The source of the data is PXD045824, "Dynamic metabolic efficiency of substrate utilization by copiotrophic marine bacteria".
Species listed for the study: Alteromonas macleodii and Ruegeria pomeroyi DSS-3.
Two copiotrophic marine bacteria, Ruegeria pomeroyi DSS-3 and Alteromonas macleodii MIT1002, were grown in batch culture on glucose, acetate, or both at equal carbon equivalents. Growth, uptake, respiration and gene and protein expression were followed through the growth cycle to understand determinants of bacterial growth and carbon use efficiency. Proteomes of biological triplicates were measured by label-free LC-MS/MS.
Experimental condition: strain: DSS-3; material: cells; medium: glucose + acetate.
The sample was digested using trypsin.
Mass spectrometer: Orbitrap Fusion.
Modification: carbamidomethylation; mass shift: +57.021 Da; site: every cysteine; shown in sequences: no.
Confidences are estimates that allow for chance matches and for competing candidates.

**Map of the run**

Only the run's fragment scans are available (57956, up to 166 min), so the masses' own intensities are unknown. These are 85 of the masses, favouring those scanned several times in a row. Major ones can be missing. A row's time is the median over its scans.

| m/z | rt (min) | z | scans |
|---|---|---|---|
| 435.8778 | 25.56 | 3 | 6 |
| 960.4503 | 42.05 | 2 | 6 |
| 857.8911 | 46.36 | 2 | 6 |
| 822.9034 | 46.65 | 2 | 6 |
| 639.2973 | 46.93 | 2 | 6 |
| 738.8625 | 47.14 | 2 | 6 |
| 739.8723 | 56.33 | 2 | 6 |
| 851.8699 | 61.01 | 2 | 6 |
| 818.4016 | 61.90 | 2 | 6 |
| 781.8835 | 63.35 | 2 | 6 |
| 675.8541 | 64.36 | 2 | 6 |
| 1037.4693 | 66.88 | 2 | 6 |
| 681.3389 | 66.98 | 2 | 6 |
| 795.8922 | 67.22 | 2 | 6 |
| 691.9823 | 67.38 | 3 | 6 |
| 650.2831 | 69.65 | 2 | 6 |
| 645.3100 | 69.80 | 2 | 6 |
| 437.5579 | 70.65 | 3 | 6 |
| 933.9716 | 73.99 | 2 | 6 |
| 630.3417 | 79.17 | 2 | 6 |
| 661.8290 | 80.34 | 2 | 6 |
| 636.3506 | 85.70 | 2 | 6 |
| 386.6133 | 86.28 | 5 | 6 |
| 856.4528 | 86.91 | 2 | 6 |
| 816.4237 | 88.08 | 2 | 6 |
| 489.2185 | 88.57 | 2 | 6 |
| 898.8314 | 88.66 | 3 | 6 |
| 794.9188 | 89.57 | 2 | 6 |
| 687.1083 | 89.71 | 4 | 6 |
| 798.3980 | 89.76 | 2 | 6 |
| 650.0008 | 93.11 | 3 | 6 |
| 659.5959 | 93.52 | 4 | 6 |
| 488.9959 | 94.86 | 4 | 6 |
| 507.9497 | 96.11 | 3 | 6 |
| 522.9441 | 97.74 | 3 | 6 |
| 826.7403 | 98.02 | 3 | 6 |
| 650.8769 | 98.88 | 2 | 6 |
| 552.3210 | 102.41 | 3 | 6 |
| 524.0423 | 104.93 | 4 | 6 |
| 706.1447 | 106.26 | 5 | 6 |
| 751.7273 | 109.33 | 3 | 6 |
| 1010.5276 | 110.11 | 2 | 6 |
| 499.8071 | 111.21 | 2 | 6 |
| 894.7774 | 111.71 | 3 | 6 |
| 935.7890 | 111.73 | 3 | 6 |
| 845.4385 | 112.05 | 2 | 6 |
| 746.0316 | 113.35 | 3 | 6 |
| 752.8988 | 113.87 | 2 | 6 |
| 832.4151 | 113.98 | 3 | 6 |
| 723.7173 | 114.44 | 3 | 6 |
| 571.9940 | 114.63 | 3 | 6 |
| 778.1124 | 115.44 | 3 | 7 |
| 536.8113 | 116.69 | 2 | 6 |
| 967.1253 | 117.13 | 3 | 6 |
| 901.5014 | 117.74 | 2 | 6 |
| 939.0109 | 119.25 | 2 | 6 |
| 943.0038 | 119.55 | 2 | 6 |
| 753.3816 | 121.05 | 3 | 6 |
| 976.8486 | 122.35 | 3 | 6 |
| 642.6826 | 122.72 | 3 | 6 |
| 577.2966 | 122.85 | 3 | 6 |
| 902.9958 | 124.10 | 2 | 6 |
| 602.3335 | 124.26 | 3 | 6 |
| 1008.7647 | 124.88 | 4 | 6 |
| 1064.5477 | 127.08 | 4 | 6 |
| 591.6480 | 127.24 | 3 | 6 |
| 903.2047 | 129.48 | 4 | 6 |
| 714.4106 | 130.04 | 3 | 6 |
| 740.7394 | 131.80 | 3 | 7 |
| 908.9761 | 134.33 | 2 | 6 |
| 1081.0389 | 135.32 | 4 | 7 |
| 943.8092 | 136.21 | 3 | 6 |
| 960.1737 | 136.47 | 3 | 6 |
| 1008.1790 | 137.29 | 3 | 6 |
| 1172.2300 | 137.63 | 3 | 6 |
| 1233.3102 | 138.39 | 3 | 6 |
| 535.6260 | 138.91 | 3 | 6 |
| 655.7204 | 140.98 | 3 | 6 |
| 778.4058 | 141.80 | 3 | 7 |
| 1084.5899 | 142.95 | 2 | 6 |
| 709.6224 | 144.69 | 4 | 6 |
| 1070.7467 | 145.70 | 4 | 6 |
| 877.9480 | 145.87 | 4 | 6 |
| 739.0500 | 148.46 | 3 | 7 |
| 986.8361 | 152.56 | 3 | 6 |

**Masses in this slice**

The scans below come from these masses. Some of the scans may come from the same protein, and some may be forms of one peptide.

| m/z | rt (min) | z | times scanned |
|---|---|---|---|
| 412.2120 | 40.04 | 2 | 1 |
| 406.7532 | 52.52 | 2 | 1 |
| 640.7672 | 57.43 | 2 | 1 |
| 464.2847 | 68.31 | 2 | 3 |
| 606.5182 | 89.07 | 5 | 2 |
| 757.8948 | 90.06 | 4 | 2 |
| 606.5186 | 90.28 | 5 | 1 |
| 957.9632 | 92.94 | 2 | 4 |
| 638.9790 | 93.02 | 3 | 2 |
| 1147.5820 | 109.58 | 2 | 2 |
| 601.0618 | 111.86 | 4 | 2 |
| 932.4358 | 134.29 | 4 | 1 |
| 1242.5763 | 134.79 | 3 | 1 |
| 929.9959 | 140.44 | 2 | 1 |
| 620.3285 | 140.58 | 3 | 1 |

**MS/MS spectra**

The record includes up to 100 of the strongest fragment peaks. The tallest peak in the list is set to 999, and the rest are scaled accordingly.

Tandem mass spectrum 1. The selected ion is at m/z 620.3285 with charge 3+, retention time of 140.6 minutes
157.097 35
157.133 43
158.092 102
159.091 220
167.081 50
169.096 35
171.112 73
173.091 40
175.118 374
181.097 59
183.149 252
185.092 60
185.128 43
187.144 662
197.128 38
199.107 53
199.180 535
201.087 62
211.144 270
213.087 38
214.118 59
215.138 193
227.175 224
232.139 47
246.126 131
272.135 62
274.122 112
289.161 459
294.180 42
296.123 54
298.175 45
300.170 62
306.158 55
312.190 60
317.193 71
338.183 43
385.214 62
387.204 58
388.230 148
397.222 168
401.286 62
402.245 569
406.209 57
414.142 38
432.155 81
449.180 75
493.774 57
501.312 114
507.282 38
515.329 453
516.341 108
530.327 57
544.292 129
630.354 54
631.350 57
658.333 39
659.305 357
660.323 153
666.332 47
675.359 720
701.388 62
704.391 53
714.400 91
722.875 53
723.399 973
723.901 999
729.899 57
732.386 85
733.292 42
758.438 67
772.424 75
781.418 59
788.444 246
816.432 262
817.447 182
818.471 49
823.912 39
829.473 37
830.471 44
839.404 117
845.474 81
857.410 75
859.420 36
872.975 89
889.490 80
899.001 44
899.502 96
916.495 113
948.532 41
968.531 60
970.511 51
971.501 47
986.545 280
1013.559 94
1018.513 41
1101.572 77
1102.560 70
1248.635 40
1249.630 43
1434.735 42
Proposed peptide: TLPLWFDPTLCLIGGR (confidence 90%)
Assigned peaks: y1 175.118; y2 232.139; y3 289.161; y4 402.245; y5 515.329; y6 675.359; y6^2 338.183; y7 788.444; y8 889.490; y9 986.545; y9^2 493.774; y10 1101.572; y11 1248.635; b2 215.138; b3 312.190; b8 970.511; y1-NH3 158.092; y3-NH3 272.135; y4-NH3 385.214; y6-NH3 658.333; y9-H2O 968.531; b2-H2O 197.128; b3-H2O 294.180; a2 187.144; internal LCL 387.204; internal PLW 397.222; internal WFD 449.180; internal PLWF 544.292; imm(W) 159.091; y11+i 1249.630

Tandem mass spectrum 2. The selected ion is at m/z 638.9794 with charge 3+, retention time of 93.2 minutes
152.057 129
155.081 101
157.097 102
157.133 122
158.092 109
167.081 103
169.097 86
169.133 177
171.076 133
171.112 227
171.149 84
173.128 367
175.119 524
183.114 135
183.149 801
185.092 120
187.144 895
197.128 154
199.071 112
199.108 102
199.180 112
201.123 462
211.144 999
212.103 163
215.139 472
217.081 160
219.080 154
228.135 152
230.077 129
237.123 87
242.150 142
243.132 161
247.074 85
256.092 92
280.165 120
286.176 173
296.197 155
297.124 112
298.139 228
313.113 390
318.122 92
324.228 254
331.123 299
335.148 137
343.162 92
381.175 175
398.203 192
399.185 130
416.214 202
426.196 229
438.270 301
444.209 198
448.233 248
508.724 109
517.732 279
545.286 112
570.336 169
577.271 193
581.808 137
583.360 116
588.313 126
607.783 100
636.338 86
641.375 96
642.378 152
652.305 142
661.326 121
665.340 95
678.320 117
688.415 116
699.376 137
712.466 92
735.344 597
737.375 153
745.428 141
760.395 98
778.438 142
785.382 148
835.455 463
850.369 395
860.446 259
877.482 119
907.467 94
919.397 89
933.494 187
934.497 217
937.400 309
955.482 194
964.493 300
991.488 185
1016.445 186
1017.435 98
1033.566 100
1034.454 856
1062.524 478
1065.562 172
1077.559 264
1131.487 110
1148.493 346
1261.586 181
Proposed peptide: GGDTLPLINPSDGTEICR (confidence 99%)
Assigned peaks: y1 175.119; y2 335.148; y3 448.233; y4 577.271; y5 678.320; y6 735.344; y7 850.369; y8 937.400; y9 1034.454; y9^2 517.732; y10 1148.493; y11 1261.586; b3 230.077; b4 331.123; b5 444.209; b11 1065.562; y1-NH3 158.092; y2-NH3 318.122; y8-H2O 919.397; y9-H2O 1016.445; y9-NH3 1017.435; y9-H2O^2 508.724; b4-H2O 313.113; b5-H2O 426.196; b7-H2O 636.338; a5 416.214; internal LPL 324.228; internal PLIN 438.270

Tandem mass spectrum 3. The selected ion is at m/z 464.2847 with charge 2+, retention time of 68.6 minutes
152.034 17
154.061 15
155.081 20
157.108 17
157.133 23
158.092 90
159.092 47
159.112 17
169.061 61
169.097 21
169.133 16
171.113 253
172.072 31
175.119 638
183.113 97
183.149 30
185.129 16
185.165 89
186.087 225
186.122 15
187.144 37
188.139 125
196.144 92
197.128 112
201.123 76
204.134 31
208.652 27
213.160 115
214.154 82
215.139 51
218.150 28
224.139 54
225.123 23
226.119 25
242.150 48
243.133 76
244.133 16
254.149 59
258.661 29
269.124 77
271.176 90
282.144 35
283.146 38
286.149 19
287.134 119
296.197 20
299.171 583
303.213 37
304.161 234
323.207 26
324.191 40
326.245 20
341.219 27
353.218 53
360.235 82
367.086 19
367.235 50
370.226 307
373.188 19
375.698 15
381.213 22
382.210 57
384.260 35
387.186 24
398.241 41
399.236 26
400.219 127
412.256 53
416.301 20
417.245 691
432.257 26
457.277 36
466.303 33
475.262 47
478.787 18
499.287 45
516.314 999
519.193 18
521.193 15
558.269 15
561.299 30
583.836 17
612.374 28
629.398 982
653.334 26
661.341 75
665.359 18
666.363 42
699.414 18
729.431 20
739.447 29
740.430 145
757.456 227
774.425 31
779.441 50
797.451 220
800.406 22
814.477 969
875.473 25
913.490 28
Proposed peptide: LGQLVLER (confidence 99%)
Assigned peaks: y1 175.119; y2 304.161; y3 417.245; y4 516.314; y4^2 258.661; y5 629.398; y6 757.456; y7 814.477; b2 171.113; b3 299.171; b4 412.256; y1-H2O 157.108; y1-NH3 158.092; y2-H2O 286.149; y2-NH3 287.134; y3-H2O 399.236; y3-NH3 400.219; y4-NH3 499.287; y5-NH3 612.374; y6-H2O 739.447; y6-NH3 740.430; y6-H2O^2 370.226; y7-NH3 797.451; b3-NH3 282.144; a3 271.176; a4 384.260; internal LV-CO 185.165; internal GQ 186.087; internal LV 213.160; internal QL-CO 214.154; internal LE-CO 215.139; internal LE-H2O 225.123; internal QL 242.150; internal LE 243.133; internal LVL 326.245; internal QLV 341.219; internal GQLV 398.241

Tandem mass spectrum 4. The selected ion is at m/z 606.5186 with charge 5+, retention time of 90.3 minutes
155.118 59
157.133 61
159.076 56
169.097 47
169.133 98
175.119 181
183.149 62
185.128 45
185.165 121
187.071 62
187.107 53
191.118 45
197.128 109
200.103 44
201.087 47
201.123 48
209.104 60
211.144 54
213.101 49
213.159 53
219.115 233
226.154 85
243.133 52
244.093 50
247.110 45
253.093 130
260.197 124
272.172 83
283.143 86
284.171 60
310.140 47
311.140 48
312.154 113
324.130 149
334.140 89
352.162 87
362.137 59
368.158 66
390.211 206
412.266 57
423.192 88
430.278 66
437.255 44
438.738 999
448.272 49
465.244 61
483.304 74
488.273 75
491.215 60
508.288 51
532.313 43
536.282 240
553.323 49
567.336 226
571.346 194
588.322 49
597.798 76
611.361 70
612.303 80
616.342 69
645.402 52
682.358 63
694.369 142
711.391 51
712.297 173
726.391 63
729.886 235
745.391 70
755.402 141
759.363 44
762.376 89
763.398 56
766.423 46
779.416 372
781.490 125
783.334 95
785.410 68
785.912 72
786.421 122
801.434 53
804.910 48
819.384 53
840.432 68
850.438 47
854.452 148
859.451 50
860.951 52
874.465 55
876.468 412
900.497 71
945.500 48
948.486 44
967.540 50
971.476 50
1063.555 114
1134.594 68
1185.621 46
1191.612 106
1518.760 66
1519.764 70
Proposed peptide: IVDHAPETGAYVRPTLFADVPPDHALAR (confidence 90%)
Assigned peaks: y1 175.119; y4 430.278; y5 567.336; y5^2 284.171; y6 682.358; y7 779.416; y7^2 390.211; y8 876.468; y8^2 438.738; y9^2 488.273; b2 213.159; b4 465.244; b5 536.282; b7 762.376; b16^2 860.951; y4-H2O 412.266; a2 185.165; a5 508.288; internal PPD 310.140; internal DVP 312.154; internal DHA 324.130; internal FAD 334.140; internal VDH 352.162

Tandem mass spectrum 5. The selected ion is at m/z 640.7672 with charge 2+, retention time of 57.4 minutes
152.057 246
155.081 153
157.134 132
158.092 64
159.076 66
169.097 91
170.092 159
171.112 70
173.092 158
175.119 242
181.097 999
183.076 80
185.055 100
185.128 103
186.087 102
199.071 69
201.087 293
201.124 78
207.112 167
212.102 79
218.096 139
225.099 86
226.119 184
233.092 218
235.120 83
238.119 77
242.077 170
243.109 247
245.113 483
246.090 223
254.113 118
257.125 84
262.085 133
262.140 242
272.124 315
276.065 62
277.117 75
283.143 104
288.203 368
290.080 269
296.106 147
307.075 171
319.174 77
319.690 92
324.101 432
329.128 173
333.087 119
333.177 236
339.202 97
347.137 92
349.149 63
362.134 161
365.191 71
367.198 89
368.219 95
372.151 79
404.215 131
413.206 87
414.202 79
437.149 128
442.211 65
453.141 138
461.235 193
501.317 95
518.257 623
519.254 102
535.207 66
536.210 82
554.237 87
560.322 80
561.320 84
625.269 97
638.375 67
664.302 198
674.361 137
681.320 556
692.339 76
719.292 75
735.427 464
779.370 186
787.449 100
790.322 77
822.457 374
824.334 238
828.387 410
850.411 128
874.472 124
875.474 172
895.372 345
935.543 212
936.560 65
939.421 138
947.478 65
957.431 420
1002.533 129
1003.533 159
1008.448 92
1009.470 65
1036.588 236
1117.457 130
Proposed peptide: YCEFYGGAADK (confidence 99%)
Assigned peaks: y2 262.140; y3 333.177; y4 404.215; y5 461.235; y6 518.257; y7 681.320; y8 828.387; y9 957.431; y10 1117.457; b2 324.101; b3 453.141; y2-NH3 245.113; y9-H2O 939.421; a2 296.106; internal GGA 186.087; internal GGAA 257.125; internal YGGA 349.149; internal CEF 437.149

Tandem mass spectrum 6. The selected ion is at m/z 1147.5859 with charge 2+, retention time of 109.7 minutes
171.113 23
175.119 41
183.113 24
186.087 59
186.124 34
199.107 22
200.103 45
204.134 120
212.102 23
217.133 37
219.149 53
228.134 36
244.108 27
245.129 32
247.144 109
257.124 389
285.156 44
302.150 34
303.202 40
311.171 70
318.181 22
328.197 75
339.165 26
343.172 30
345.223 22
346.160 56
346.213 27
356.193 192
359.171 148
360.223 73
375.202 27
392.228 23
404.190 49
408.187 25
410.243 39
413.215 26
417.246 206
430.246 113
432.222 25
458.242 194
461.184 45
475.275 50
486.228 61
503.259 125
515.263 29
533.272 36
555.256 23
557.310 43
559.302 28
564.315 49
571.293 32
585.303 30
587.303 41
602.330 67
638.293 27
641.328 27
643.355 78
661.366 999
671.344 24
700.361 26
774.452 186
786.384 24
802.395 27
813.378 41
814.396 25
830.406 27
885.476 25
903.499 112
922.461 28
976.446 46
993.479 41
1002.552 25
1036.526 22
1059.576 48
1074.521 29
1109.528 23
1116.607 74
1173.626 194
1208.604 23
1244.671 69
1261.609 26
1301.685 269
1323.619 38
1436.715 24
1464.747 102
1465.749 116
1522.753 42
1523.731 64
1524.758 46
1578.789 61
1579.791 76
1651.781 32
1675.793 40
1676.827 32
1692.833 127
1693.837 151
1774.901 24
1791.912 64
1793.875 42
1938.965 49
Proposed peptide: AGQVFVNNYGAGGGVELPFGGVGK (confidence 99%)
Assigned peaks: y2 204.134; y3 303.202; y4 360.223; y5 417.246; y6 564.315; y7 661.366; y8 774.452; y9 903.499; y10 1002.552; y11 1059.576; y12 1116.607; y13 1173.626; y14 1244.671; y15 1301.685; y16 1464.747; y17 1578.789; y18 1692.833; y19 1791.912; y20 1938.965; b3 257.124; b4 356.193; b5 503.259; b6 602.330; b8 830.406; b9 993.479; y2-H2O 186.124; y9-H2O 885.476; y18-NH3 1675.793; b4-NH3 339.165; b6-NH3 585.303; b9-NH3 976.446; a4 328.197; internal GQ 186.087; internal PF-CO 217.133; internal VF-CO 219.149; internal QV 228.134; internal PF 245.129; internal VF 247.144; internal GQV 285.156; internal PFG 302.150; internal VFV 346.213; internal PFGG 359.171; internal QVF 375.202; internal GQVF 432.222; internal PFGGV 458.242; internal PFGGVG 515.263; y16+i 1465.749; y17+i 1579.791; y18+i 1693.837

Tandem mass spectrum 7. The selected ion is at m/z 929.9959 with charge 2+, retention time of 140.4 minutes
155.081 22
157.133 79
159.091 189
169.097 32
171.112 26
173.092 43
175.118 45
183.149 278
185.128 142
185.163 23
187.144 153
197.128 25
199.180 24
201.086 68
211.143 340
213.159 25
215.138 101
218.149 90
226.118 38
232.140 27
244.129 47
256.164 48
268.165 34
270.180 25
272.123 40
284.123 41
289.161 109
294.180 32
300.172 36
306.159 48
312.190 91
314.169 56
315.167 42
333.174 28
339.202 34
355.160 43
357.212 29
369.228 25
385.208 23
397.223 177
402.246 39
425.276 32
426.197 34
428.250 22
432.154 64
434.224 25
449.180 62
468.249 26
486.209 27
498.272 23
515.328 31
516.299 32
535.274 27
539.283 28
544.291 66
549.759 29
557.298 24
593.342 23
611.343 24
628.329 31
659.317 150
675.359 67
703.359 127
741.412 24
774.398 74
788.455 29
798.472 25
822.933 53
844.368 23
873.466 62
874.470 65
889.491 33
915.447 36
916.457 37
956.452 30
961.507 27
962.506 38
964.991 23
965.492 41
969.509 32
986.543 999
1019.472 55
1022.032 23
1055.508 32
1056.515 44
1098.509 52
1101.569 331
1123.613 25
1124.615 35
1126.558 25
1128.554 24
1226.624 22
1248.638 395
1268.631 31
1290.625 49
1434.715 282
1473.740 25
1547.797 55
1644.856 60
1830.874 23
The same neutral mass as scan 1, in a different charge state and at about the same time. Recurring here: that scan's y3, y4, y5, y6, y8, y9, y10 and y11.
Proposed peptide: TLPLWFDPTLCLIGGR (confidence 99%)
Assigned peaks: y1 175.118; y2 232.140; y3 289.161; y4 402.246; y5 515.328; y6 675.359; y8 889.491; y9 986.543; y10 1101.569; y11 1248.638; y12 1434.715; y13 1547.797; y13^2 774.398; y14 1644.856; y14^2 822.933; b2 215.138; b3 312.190; b4 425.276; y9-NH3 969.509; b2-H2O 197.128; b3-H2O 294.180; b5-H2O 593.342; a2 187.144; internal IG 171.112; internal LP-CO 183.149; internal LP 211.143; internal LW 300.172; internal PLW 397.223; internal WFD 449.180; internal PLWF 544.291; internal PLWFD 659.317; imm(W) 159.091

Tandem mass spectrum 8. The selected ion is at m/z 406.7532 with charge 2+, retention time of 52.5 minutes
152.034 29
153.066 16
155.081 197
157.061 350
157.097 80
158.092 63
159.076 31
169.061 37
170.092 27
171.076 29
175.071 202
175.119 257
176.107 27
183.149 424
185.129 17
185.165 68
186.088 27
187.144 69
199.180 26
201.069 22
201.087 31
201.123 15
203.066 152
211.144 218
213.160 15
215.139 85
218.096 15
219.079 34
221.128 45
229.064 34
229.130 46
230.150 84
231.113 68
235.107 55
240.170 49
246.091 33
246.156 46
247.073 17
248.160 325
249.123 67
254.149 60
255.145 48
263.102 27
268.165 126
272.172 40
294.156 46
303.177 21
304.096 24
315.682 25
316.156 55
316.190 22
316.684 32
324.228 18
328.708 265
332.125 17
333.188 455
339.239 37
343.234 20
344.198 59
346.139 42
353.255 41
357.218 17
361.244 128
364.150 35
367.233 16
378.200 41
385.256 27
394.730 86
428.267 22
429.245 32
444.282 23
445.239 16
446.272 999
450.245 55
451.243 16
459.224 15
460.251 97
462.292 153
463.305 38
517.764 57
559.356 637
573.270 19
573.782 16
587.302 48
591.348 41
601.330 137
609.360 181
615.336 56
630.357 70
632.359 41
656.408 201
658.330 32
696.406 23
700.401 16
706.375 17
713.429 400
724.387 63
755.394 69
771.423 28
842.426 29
Proposed peptide: VGPLISAR (confidence 99%)
Assigned peaks: y1 175.119; y2 246.156; y3 333.188; y4 446.272; y5 559.356; y6 656.408; y6^2 328.708; y7 713.429; y7^2 357.218; b2 157.097; b3 254.149; b4 367.233; y1-NH3 158.092; y2-NH3 229.130; y4-NH3 429.245; y7-NH3 696.406; a4 339.239; internal GP 155.081; internal SA 159.076; internal PL-CO 183.149; internal IS 201.123; internal PL 211.144; internal GPL 268.165; internal PLI 324.228

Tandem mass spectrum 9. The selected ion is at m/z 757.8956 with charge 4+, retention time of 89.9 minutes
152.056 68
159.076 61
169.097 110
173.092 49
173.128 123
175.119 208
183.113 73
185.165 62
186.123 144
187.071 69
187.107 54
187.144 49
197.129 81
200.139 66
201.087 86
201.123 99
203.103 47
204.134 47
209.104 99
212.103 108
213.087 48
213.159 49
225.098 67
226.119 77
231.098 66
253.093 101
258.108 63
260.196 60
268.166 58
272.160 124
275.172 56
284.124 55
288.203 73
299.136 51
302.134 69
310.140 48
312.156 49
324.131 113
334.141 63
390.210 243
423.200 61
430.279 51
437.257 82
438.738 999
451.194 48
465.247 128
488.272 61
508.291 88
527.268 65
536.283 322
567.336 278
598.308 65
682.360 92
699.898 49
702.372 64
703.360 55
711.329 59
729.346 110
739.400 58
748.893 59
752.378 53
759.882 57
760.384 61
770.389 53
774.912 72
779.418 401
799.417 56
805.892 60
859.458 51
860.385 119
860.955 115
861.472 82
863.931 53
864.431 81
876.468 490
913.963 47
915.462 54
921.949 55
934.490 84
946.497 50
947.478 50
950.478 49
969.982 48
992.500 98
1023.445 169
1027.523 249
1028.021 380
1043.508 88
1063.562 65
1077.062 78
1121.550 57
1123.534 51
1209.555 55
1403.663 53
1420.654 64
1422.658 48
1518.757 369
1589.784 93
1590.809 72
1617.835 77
The same neutral mass as scan 4, in a different charge state and at about the same time. Shared peaks include scan 4's y4, y5, y6, y7, y7^2, y8, y8^2 and y9^2.
Proposed peptide: IVDHAPETGAYVRPTLFADVPPDHALAR (confidence 90%)
Assigned peaks: y1 175.119; y4 430.279; y5 567.336; y6 682.360; y7 779.418; y7^2 390.210; y8 876.468; y8^2 438.738; y9^2 488.272; y22^3 799.417; b2 213.159; b4 465.247; b5 536.283; b16^2 860.955; b17^2 934.490; b19^2 1027.523; b20^2 1077.062; y13-H2O^2 702.372; a2 185.165; a5 508.291; internal TG 159.076; internal AP 169.097; internal AD 187.071; internal VP 197.129; internal ET-CO 203.103; internal HA 209.104; internal PD 213.087; internal DH-CO 225.098; internal ET 231.098; internal DH 253.093; internal PPD 310.140; internal DVP 312.156; internal DHA 324.131; internal FAD 334.141; internal VDHA 423.200; b19^2+i 1028.021

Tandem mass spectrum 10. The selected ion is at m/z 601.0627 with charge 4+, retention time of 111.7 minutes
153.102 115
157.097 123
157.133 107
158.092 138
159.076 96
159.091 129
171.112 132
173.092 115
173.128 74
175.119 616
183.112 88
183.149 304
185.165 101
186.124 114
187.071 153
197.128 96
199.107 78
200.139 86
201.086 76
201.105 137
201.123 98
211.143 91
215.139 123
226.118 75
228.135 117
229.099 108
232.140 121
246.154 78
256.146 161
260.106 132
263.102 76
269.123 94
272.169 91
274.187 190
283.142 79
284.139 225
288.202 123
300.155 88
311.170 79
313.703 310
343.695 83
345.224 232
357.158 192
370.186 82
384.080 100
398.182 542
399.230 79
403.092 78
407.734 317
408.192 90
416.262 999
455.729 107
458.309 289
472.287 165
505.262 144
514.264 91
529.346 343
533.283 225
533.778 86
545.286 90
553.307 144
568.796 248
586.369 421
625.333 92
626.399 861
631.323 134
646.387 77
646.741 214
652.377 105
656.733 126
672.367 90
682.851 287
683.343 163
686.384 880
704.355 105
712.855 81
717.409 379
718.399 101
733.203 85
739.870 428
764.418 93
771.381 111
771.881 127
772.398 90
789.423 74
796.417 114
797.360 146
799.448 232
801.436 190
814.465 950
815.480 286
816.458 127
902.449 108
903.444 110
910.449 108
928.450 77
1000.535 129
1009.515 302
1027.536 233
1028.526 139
Proposed peptide: EPHGVTGHIVPWNYPMQIIGR (confidence 99%)
Assigned peaks: y1 175.119; y2 232.140; y3 345.224; y4 458.309; y5 586.369; y6 717.409; y7 814.465; y7^2 407.734; b8^2 408.192; b9 928.450; b10 1027.536; b10^2 514.264; b13^2 712.855; y1-NH3 158.092; b8-H2O 797.360; b9-H2O 910.449; b9-H2O^2 455.729; b10-H2O 1009.515; b10-H2O^2 505.262; b13-NH3^2 704.355; a2 199.107; internal PMQ 357.158; internal PWN 398.182; imm(W) 159.091

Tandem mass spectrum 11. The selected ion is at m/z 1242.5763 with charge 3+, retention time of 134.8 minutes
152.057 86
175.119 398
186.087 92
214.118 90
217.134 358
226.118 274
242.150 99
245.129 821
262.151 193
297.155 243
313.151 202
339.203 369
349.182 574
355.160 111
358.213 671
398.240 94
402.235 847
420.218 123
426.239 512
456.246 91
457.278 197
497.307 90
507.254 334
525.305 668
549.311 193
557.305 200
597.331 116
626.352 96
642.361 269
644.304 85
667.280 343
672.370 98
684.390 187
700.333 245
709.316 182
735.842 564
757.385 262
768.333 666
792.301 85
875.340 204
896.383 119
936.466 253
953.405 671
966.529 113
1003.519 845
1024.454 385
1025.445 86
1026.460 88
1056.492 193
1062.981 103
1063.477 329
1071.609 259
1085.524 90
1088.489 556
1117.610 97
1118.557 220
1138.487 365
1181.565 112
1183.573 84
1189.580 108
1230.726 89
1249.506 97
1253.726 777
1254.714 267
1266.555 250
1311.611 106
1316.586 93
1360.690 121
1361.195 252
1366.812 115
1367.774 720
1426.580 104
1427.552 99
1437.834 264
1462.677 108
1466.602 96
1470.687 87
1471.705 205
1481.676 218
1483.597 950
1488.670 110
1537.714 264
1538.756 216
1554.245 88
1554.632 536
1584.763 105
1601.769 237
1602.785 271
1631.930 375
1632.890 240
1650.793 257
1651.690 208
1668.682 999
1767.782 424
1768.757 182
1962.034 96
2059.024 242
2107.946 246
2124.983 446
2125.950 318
Proposed peptide: SPQLVFDDADLDTALPFLVNAGCQNAGQTCSASSR (confidence 99%)
Assigned peaks: y1 175.119; y2 262.151; y3 349.182; y4 420.218; y5 507.254; y6 667.280; y7 768.333; y8 896.383; y9 953.405; y10 1024.454; y11 1138.487; y12 1266.555; y13 1426.580; y14 1483.597; y15 1554.632; y16 1668.682; y17 1767.782; y20 2124.983; y20^2 1062.981; b3 313.151; b4 426.239; b5 525.305; b6 672.370; b10 1088.489; b12 1316.586; b14 1488.670; b15 1601.769; y2-NH3 245.129; y12-NH3 1249.506; y14-NH3 1466.602; y20-NH3 2107.946; b11-H2O 1183.573; b14-H2O 1470.687; b15-NH3 1584.763; a4 398.240; a5 497.307; internal NA 186.087; internal VN 214.118; internal PQ 226.118; internal QL 242.150; internal PQL 339.203; internal LPF 358.213; internal PFLV 457.278; internal PFLVNA 642.361; b15+i 1602.785
Likely also present: LINDLVALGHALPGLTAAQLDVIR/2 at m/z 1242.22, with b4 456.246; b12 1230.726; y12 1253.726; y13 1366.812; y14 1437.834; y16 1631.930

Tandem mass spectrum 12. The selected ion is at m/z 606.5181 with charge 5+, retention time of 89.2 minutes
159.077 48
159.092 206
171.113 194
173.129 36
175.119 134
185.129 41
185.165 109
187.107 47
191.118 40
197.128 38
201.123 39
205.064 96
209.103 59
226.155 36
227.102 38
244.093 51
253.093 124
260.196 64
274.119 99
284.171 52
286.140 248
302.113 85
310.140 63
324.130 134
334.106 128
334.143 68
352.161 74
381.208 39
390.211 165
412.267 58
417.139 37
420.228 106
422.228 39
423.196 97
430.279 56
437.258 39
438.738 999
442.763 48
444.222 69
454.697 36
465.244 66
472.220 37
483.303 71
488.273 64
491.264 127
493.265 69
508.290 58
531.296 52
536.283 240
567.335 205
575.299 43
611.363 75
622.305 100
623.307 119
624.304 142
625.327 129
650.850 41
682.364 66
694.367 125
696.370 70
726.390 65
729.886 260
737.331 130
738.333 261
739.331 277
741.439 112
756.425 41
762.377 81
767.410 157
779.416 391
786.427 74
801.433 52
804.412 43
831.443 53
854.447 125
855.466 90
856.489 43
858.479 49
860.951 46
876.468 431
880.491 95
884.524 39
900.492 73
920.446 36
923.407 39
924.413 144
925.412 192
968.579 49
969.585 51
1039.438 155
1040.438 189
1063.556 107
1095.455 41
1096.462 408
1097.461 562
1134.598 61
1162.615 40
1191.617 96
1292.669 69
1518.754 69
The same neutral mass as scan 9, at another charge. Shared peaks include scan 9's y4, y5, y6, y7, y7^2, y8, y8^2 and y9^2.
Proposed peptide: IVDHAPETGAYVRPTLFADVPPDHALAR (confidence 90%)
Assigned peaks: y1 175.119; y4 430.279; y5 567.335; y5^2 284.171; y6 682.364; y7 779.416; y7^2 390.211; y8 876.468; y8^2 438.738; y9^2 488.273; b4 465.244; b5 536.283; b7 762.377; b9 920.446; b15^2 804.412; b16^2 860.951; y4-H2O 412.267; y7-H2O^2 381.208; a2 185.165; a5 508.290; internal ADV 286.140; internal PPD 310.140; internal DHA 324.130; internal VDH 352.161; internal VDHA 423.196

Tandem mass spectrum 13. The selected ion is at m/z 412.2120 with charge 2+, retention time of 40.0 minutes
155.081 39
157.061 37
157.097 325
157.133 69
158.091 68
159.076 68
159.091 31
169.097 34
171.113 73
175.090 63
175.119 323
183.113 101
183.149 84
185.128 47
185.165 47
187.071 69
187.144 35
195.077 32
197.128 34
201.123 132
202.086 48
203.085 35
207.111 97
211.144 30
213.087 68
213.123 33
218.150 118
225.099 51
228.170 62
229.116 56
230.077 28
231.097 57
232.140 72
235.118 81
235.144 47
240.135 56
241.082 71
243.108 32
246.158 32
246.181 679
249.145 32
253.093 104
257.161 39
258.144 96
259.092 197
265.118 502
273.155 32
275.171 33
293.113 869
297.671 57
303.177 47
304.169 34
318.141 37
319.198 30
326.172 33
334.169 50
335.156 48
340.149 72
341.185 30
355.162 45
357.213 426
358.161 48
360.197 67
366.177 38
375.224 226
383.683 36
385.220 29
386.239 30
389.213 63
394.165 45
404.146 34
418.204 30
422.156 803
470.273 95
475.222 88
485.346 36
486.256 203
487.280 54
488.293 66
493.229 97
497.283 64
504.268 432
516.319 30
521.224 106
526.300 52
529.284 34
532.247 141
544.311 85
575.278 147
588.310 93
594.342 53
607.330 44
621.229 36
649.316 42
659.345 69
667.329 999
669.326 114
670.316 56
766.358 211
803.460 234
Proposed peptide: GVYEEVK (confidence 95%)
Assigned peaks: y2 246.181; y3 375.224; y4 504.268; y5 667.329; y5^2 334.169; b2 157.097; y2-H2O 228.170; y3-H2O 357.213; y4-H2O 486.256; y5-H2O 649.316; internal EEV-H2O 340.149; internal EEV 358.161; internal YEE-H2O 404.146; internal YEE 422.156; internal VYEE 521.224

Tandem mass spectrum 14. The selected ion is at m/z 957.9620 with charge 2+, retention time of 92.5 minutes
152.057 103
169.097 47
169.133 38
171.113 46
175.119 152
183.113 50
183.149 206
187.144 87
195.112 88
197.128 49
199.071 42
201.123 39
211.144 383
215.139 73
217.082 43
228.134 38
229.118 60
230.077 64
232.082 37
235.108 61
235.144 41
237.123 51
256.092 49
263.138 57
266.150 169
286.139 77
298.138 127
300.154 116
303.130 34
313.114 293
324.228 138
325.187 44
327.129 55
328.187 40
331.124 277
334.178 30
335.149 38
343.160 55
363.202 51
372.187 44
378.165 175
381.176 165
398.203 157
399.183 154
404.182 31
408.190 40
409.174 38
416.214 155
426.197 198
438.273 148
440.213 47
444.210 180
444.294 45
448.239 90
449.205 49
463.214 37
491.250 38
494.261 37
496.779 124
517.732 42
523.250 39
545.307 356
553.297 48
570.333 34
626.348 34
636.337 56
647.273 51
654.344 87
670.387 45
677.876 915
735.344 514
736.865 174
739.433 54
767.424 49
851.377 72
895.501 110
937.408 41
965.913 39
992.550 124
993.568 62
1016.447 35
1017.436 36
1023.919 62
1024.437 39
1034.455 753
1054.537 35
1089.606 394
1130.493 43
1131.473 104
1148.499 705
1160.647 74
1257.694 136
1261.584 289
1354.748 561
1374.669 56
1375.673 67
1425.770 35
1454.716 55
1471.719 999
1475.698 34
Same neutral mass as scan 2, in a different charge state. Shared peaks include scan 2's y1, y2, y6, y8, y9, y9^2, y10 and y11.
Proposed peptide: GGDTLPLINPSDGTEICR (confidence 99%)
Assigned peaks: y1 175.119; y2 335.149; y6 735.344; y8 937.408; y9 1034.455; y9^2 517.732; y10 1148.499; y11 1261.584; y12 1374.669; y13 1471.719; b3 230.077; b4 331.124; b5 444.210; b7 654.344; b8 767.424; y9-H2O 1016.447; y9-NH3 1017.436; y10-H2O 1130.493; y10-NH3 1131.473; b4-H2O 313.114; b5-H2O 426.197; b6-H2O 523.250; b7-H2O 636.337; a4 303.130; a5 416.214; a7 626.348; a8 739.433; internal LP-CO 183.149; internal TL-CO 187.144; internal TL-H2O 197.128; internal DT-H2O 199.071; internal LP 211.144; internal TL 215.139; internal DT 217.082; internal IN 228.134; internal LPL 324.228; internal INP 325.187; internal PLIN 438.273; y12+i 1375.673
Likely also present: YVDLAPPAPPPGAPEGIVR/2 at m/z 958.51, with b2 263.138; b3 378.165; y4 444.294; b4 491.250; y6 670.387; y9 895.501; y10 992.550; y11 1089.606; y12 1160.647; y13 1257.694; y14 1354.748

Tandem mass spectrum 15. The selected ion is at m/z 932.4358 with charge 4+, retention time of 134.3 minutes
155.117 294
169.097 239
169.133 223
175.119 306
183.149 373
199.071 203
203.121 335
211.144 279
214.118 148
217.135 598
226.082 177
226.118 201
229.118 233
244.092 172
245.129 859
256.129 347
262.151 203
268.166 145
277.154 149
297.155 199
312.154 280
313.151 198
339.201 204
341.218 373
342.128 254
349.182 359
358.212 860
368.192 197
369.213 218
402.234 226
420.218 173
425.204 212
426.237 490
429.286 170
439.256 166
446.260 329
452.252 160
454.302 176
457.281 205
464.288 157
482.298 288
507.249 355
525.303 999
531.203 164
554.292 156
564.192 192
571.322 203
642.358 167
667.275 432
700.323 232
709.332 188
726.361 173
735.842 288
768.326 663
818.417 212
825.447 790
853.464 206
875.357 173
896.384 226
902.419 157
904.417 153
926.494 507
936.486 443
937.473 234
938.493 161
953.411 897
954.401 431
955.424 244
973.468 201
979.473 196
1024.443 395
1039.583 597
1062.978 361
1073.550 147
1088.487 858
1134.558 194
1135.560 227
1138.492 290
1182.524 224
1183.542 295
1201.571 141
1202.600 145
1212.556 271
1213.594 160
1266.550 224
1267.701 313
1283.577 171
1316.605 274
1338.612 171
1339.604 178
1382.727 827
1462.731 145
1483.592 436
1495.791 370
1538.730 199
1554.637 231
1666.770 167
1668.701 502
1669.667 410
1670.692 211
Proposed peptide: SPQLVFDDADLDTALPFLVNAGCQNAGQTCSASSR isolated at M+1 (confidence 99%)
Assigned peaks: y1 175.119; y2 262.151; y3 349.182; y4 420.218; y5 507.249; y6 667.275; y7 768.326; y8 896.384; y9 953.411; y10 1024.443; y11 1138.492; y12 1266.550; y14 1483.592; y15 1554.637; y16 1668.701; y20^2 1062.978; b3 313.151; b4 426.237; b5 525.303; b8 902.419; b9 973.468; b10 1088.487; b11 1201.571; b12 1316.605; y2-NH3 245.129; y17-H2O^2 875.357; b11-H2O 1183.542; internal PQL 339.201; internal QLV 341.218; internal LPF 358.212; internal PFLV 457.281; internal PFLVN 571.322; internal PFLVNA 642.358

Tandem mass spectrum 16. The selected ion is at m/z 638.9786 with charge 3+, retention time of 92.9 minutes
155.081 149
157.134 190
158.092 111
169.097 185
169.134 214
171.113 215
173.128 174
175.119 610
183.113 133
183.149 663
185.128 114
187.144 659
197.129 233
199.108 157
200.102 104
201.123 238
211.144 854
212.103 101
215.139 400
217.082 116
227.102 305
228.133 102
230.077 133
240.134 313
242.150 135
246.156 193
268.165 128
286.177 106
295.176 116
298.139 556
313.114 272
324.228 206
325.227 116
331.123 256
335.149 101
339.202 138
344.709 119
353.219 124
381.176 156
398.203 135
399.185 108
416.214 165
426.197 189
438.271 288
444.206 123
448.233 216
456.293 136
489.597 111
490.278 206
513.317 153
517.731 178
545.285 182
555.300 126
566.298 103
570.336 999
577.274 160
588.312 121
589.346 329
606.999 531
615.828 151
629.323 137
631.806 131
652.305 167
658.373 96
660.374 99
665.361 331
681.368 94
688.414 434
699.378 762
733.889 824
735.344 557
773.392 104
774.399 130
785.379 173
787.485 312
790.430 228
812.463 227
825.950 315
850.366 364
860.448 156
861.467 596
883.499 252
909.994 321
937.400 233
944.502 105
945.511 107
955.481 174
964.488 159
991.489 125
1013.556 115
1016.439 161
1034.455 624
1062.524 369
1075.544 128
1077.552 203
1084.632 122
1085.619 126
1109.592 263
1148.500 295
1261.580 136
The same precursor as scan 2 and at about the same time. Recurring here: that scan's y4, y6, y7, y8, y9, y9^2, y10 and y11.
Proposed peptide: GGDTLPLINPSDGTEICR (confidence 99%)
Assigned peaks: y1 175.119; y2 335.149; y3 448.233; y4 577.274; y6 735.344; y7 850.366; y8 937.400; y9 1034.455; y9^2 517.731; y10 1148.500; y11 1261.580; b3 230.077; b4 331.123; b5 444.206; y1-NH3 158.092; y9-H2O 1016.439; b4-H2O 313.114; b5-H2O 426.197; a5 416.214

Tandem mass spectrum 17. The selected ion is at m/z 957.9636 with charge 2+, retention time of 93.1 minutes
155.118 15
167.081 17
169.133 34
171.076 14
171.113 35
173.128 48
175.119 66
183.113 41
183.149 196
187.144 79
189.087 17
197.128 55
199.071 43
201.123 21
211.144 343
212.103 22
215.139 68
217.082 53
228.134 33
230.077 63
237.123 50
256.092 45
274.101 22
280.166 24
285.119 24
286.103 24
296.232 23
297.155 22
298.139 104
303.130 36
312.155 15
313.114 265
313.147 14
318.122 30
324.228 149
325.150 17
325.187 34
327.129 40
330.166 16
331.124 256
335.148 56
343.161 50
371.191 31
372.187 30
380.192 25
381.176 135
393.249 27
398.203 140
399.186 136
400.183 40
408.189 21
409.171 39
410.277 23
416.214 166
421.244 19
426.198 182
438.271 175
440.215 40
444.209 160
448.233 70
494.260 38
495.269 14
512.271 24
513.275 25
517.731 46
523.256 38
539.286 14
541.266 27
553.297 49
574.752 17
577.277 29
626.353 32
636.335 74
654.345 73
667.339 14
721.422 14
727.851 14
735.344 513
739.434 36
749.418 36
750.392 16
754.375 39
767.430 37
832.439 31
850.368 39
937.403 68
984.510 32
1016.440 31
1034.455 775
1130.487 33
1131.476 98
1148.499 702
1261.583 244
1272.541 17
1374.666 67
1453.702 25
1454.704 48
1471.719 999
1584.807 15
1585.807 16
The same neutral mass as scan 16, at another charge and at about the same time. Recurring here: scan 16's y4, y6, y7, y8, y9, y9^2, y10 and y11.
Proposed peptide: GGDTLPLINPSDGTEICR (confidence 99%)
Assigned peaks: y1 175.119; y2 335.148; y3 448.233; y4 577.277; y6 735.344; y7 850.368; y8 937.403; y9 1034.455; y9^2 517.731; y10 1148.499; y10^2 574.752; y11 1261.583; y12 1374.666; y13 1471.719; y14 1584.807; b3 230.077; b4 331.124; b5 444.209; b6 541.266; b7 654.345; b8 767.430; y2-NH3 318.122; y9-H2O 1016.440; y10-H2O 1130.487; y10-NH3 1131.476; y13-H2O 1453.702; y13-NH3 1454.704; y13-NH3^2 727.851; b4-H2O 313.114; b5-H2O 426.198; b7-H2O 636.335; b8-H2O 749.418; a4 303.130; a5 416.214; a7 626.353; a8 739.434; internal LP-CO 183.149; internal TL-CO 187.144; internal DT-CO 189.087; internal TL-H2O 197.128; internal DT-H2O 199.071; internal LP 211.144; internal NP 212.103; internal TL 215.139; internal DT 217.082; internal IN 228.134; internal GDT-H2O 256.092; internal GDT 274.101; internal DTL-H2O 312.155; internal LPL 324.228; internal INP 325.187; internal DTL 330.166; internal PLIN 438.271; y14+i 1585.807

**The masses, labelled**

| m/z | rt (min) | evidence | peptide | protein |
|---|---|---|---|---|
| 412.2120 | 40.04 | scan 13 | GVYEEVK | Aldehyde dehydrogenase family protein (Q5LWQ0) |
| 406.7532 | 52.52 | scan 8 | VGPLISAR | Aldehyde dehydrogenase family protein (Q5LWQ0) |
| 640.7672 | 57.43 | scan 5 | YCEFYGGAADK | Aldehyde dehydrogenase family protein (Q5LWQ0) |
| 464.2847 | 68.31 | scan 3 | LGQLVLER | Aldehyde dehydrogenase family protein (Q5LWQ0) |
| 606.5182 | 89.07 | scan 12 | IVDHAPETGAYVRPTLFADVPPDHALAR | Aldehyde dehydrogenase family protein (Q5LWQ0) |
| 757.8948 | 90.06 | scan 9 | IVDHAPETGAYVRPTLFADVPPDHALAR | Aldehyde dehydrogenase family protein (Q5LWQ0) |
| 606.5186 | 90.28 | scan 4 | IVDHAPETGAYVRPTLFADVPPDHALAR | Aldehyde dehydrogenase family protein (Q5LWQ0) |
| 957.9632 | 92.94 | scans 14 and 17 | GGDTLPLINPSDGTEICR | Aldehyde dehydrogenase family protein (Q5LWQ0) |
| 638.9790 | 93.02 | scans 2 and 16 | GGDTLPLINPSDGTEICR | Aldehyde dehydrogenase family protein (Q5LWQ0) |
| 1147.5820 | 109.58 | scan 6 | AGQVFVNNYGAGGGVELPFGGVGK | Aldehyde dehydrogenase family protein (Q5LWQ0) |
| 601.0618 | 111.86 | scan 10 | EPHGVTGHIVPWNYPMQIIGR | Aldehyde dehydrogenase family protein (Q5LWQ0) |
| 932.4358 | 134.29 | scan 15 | SPQLVFDDADLDTALPFLVNAGCQNAGQTCSASSR isolated at M+1 | Aldehyde dehydrogenase family protein (Q5LWQ0) |
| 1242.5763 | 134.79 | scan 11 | SPQLVFDDADLDTALPFLVNAGCQNAGQTCSASSR | Aldehyde dehydrogenase family protein (Q5LWQ0) |
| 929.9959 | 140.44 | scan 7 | TLPLWFDPTLCLIGGR | Aldehyde dehydrogenase family protein (Q5LWQ0) |
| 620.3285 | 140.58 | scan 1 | TLPLWFDPTLCLIGGR | Aldehyde dehydrogenase family protein (Q5LWQ0) |

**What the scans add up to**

- Scans 1, 2, 3, 4, 5, 6, 7, 8, 9, 10, 11, 12, 13, 14, 15, 16 and 17: 10 peptides of Aldehyde dehydrogenase family protein (SPO0097, Q5LWQ0). These scans cover residues 2-17, 23-40, 79-86, 115-125, 144-164, 259-293, 299-305, 326-333, 356-383 and 434-457 of its 483 residues.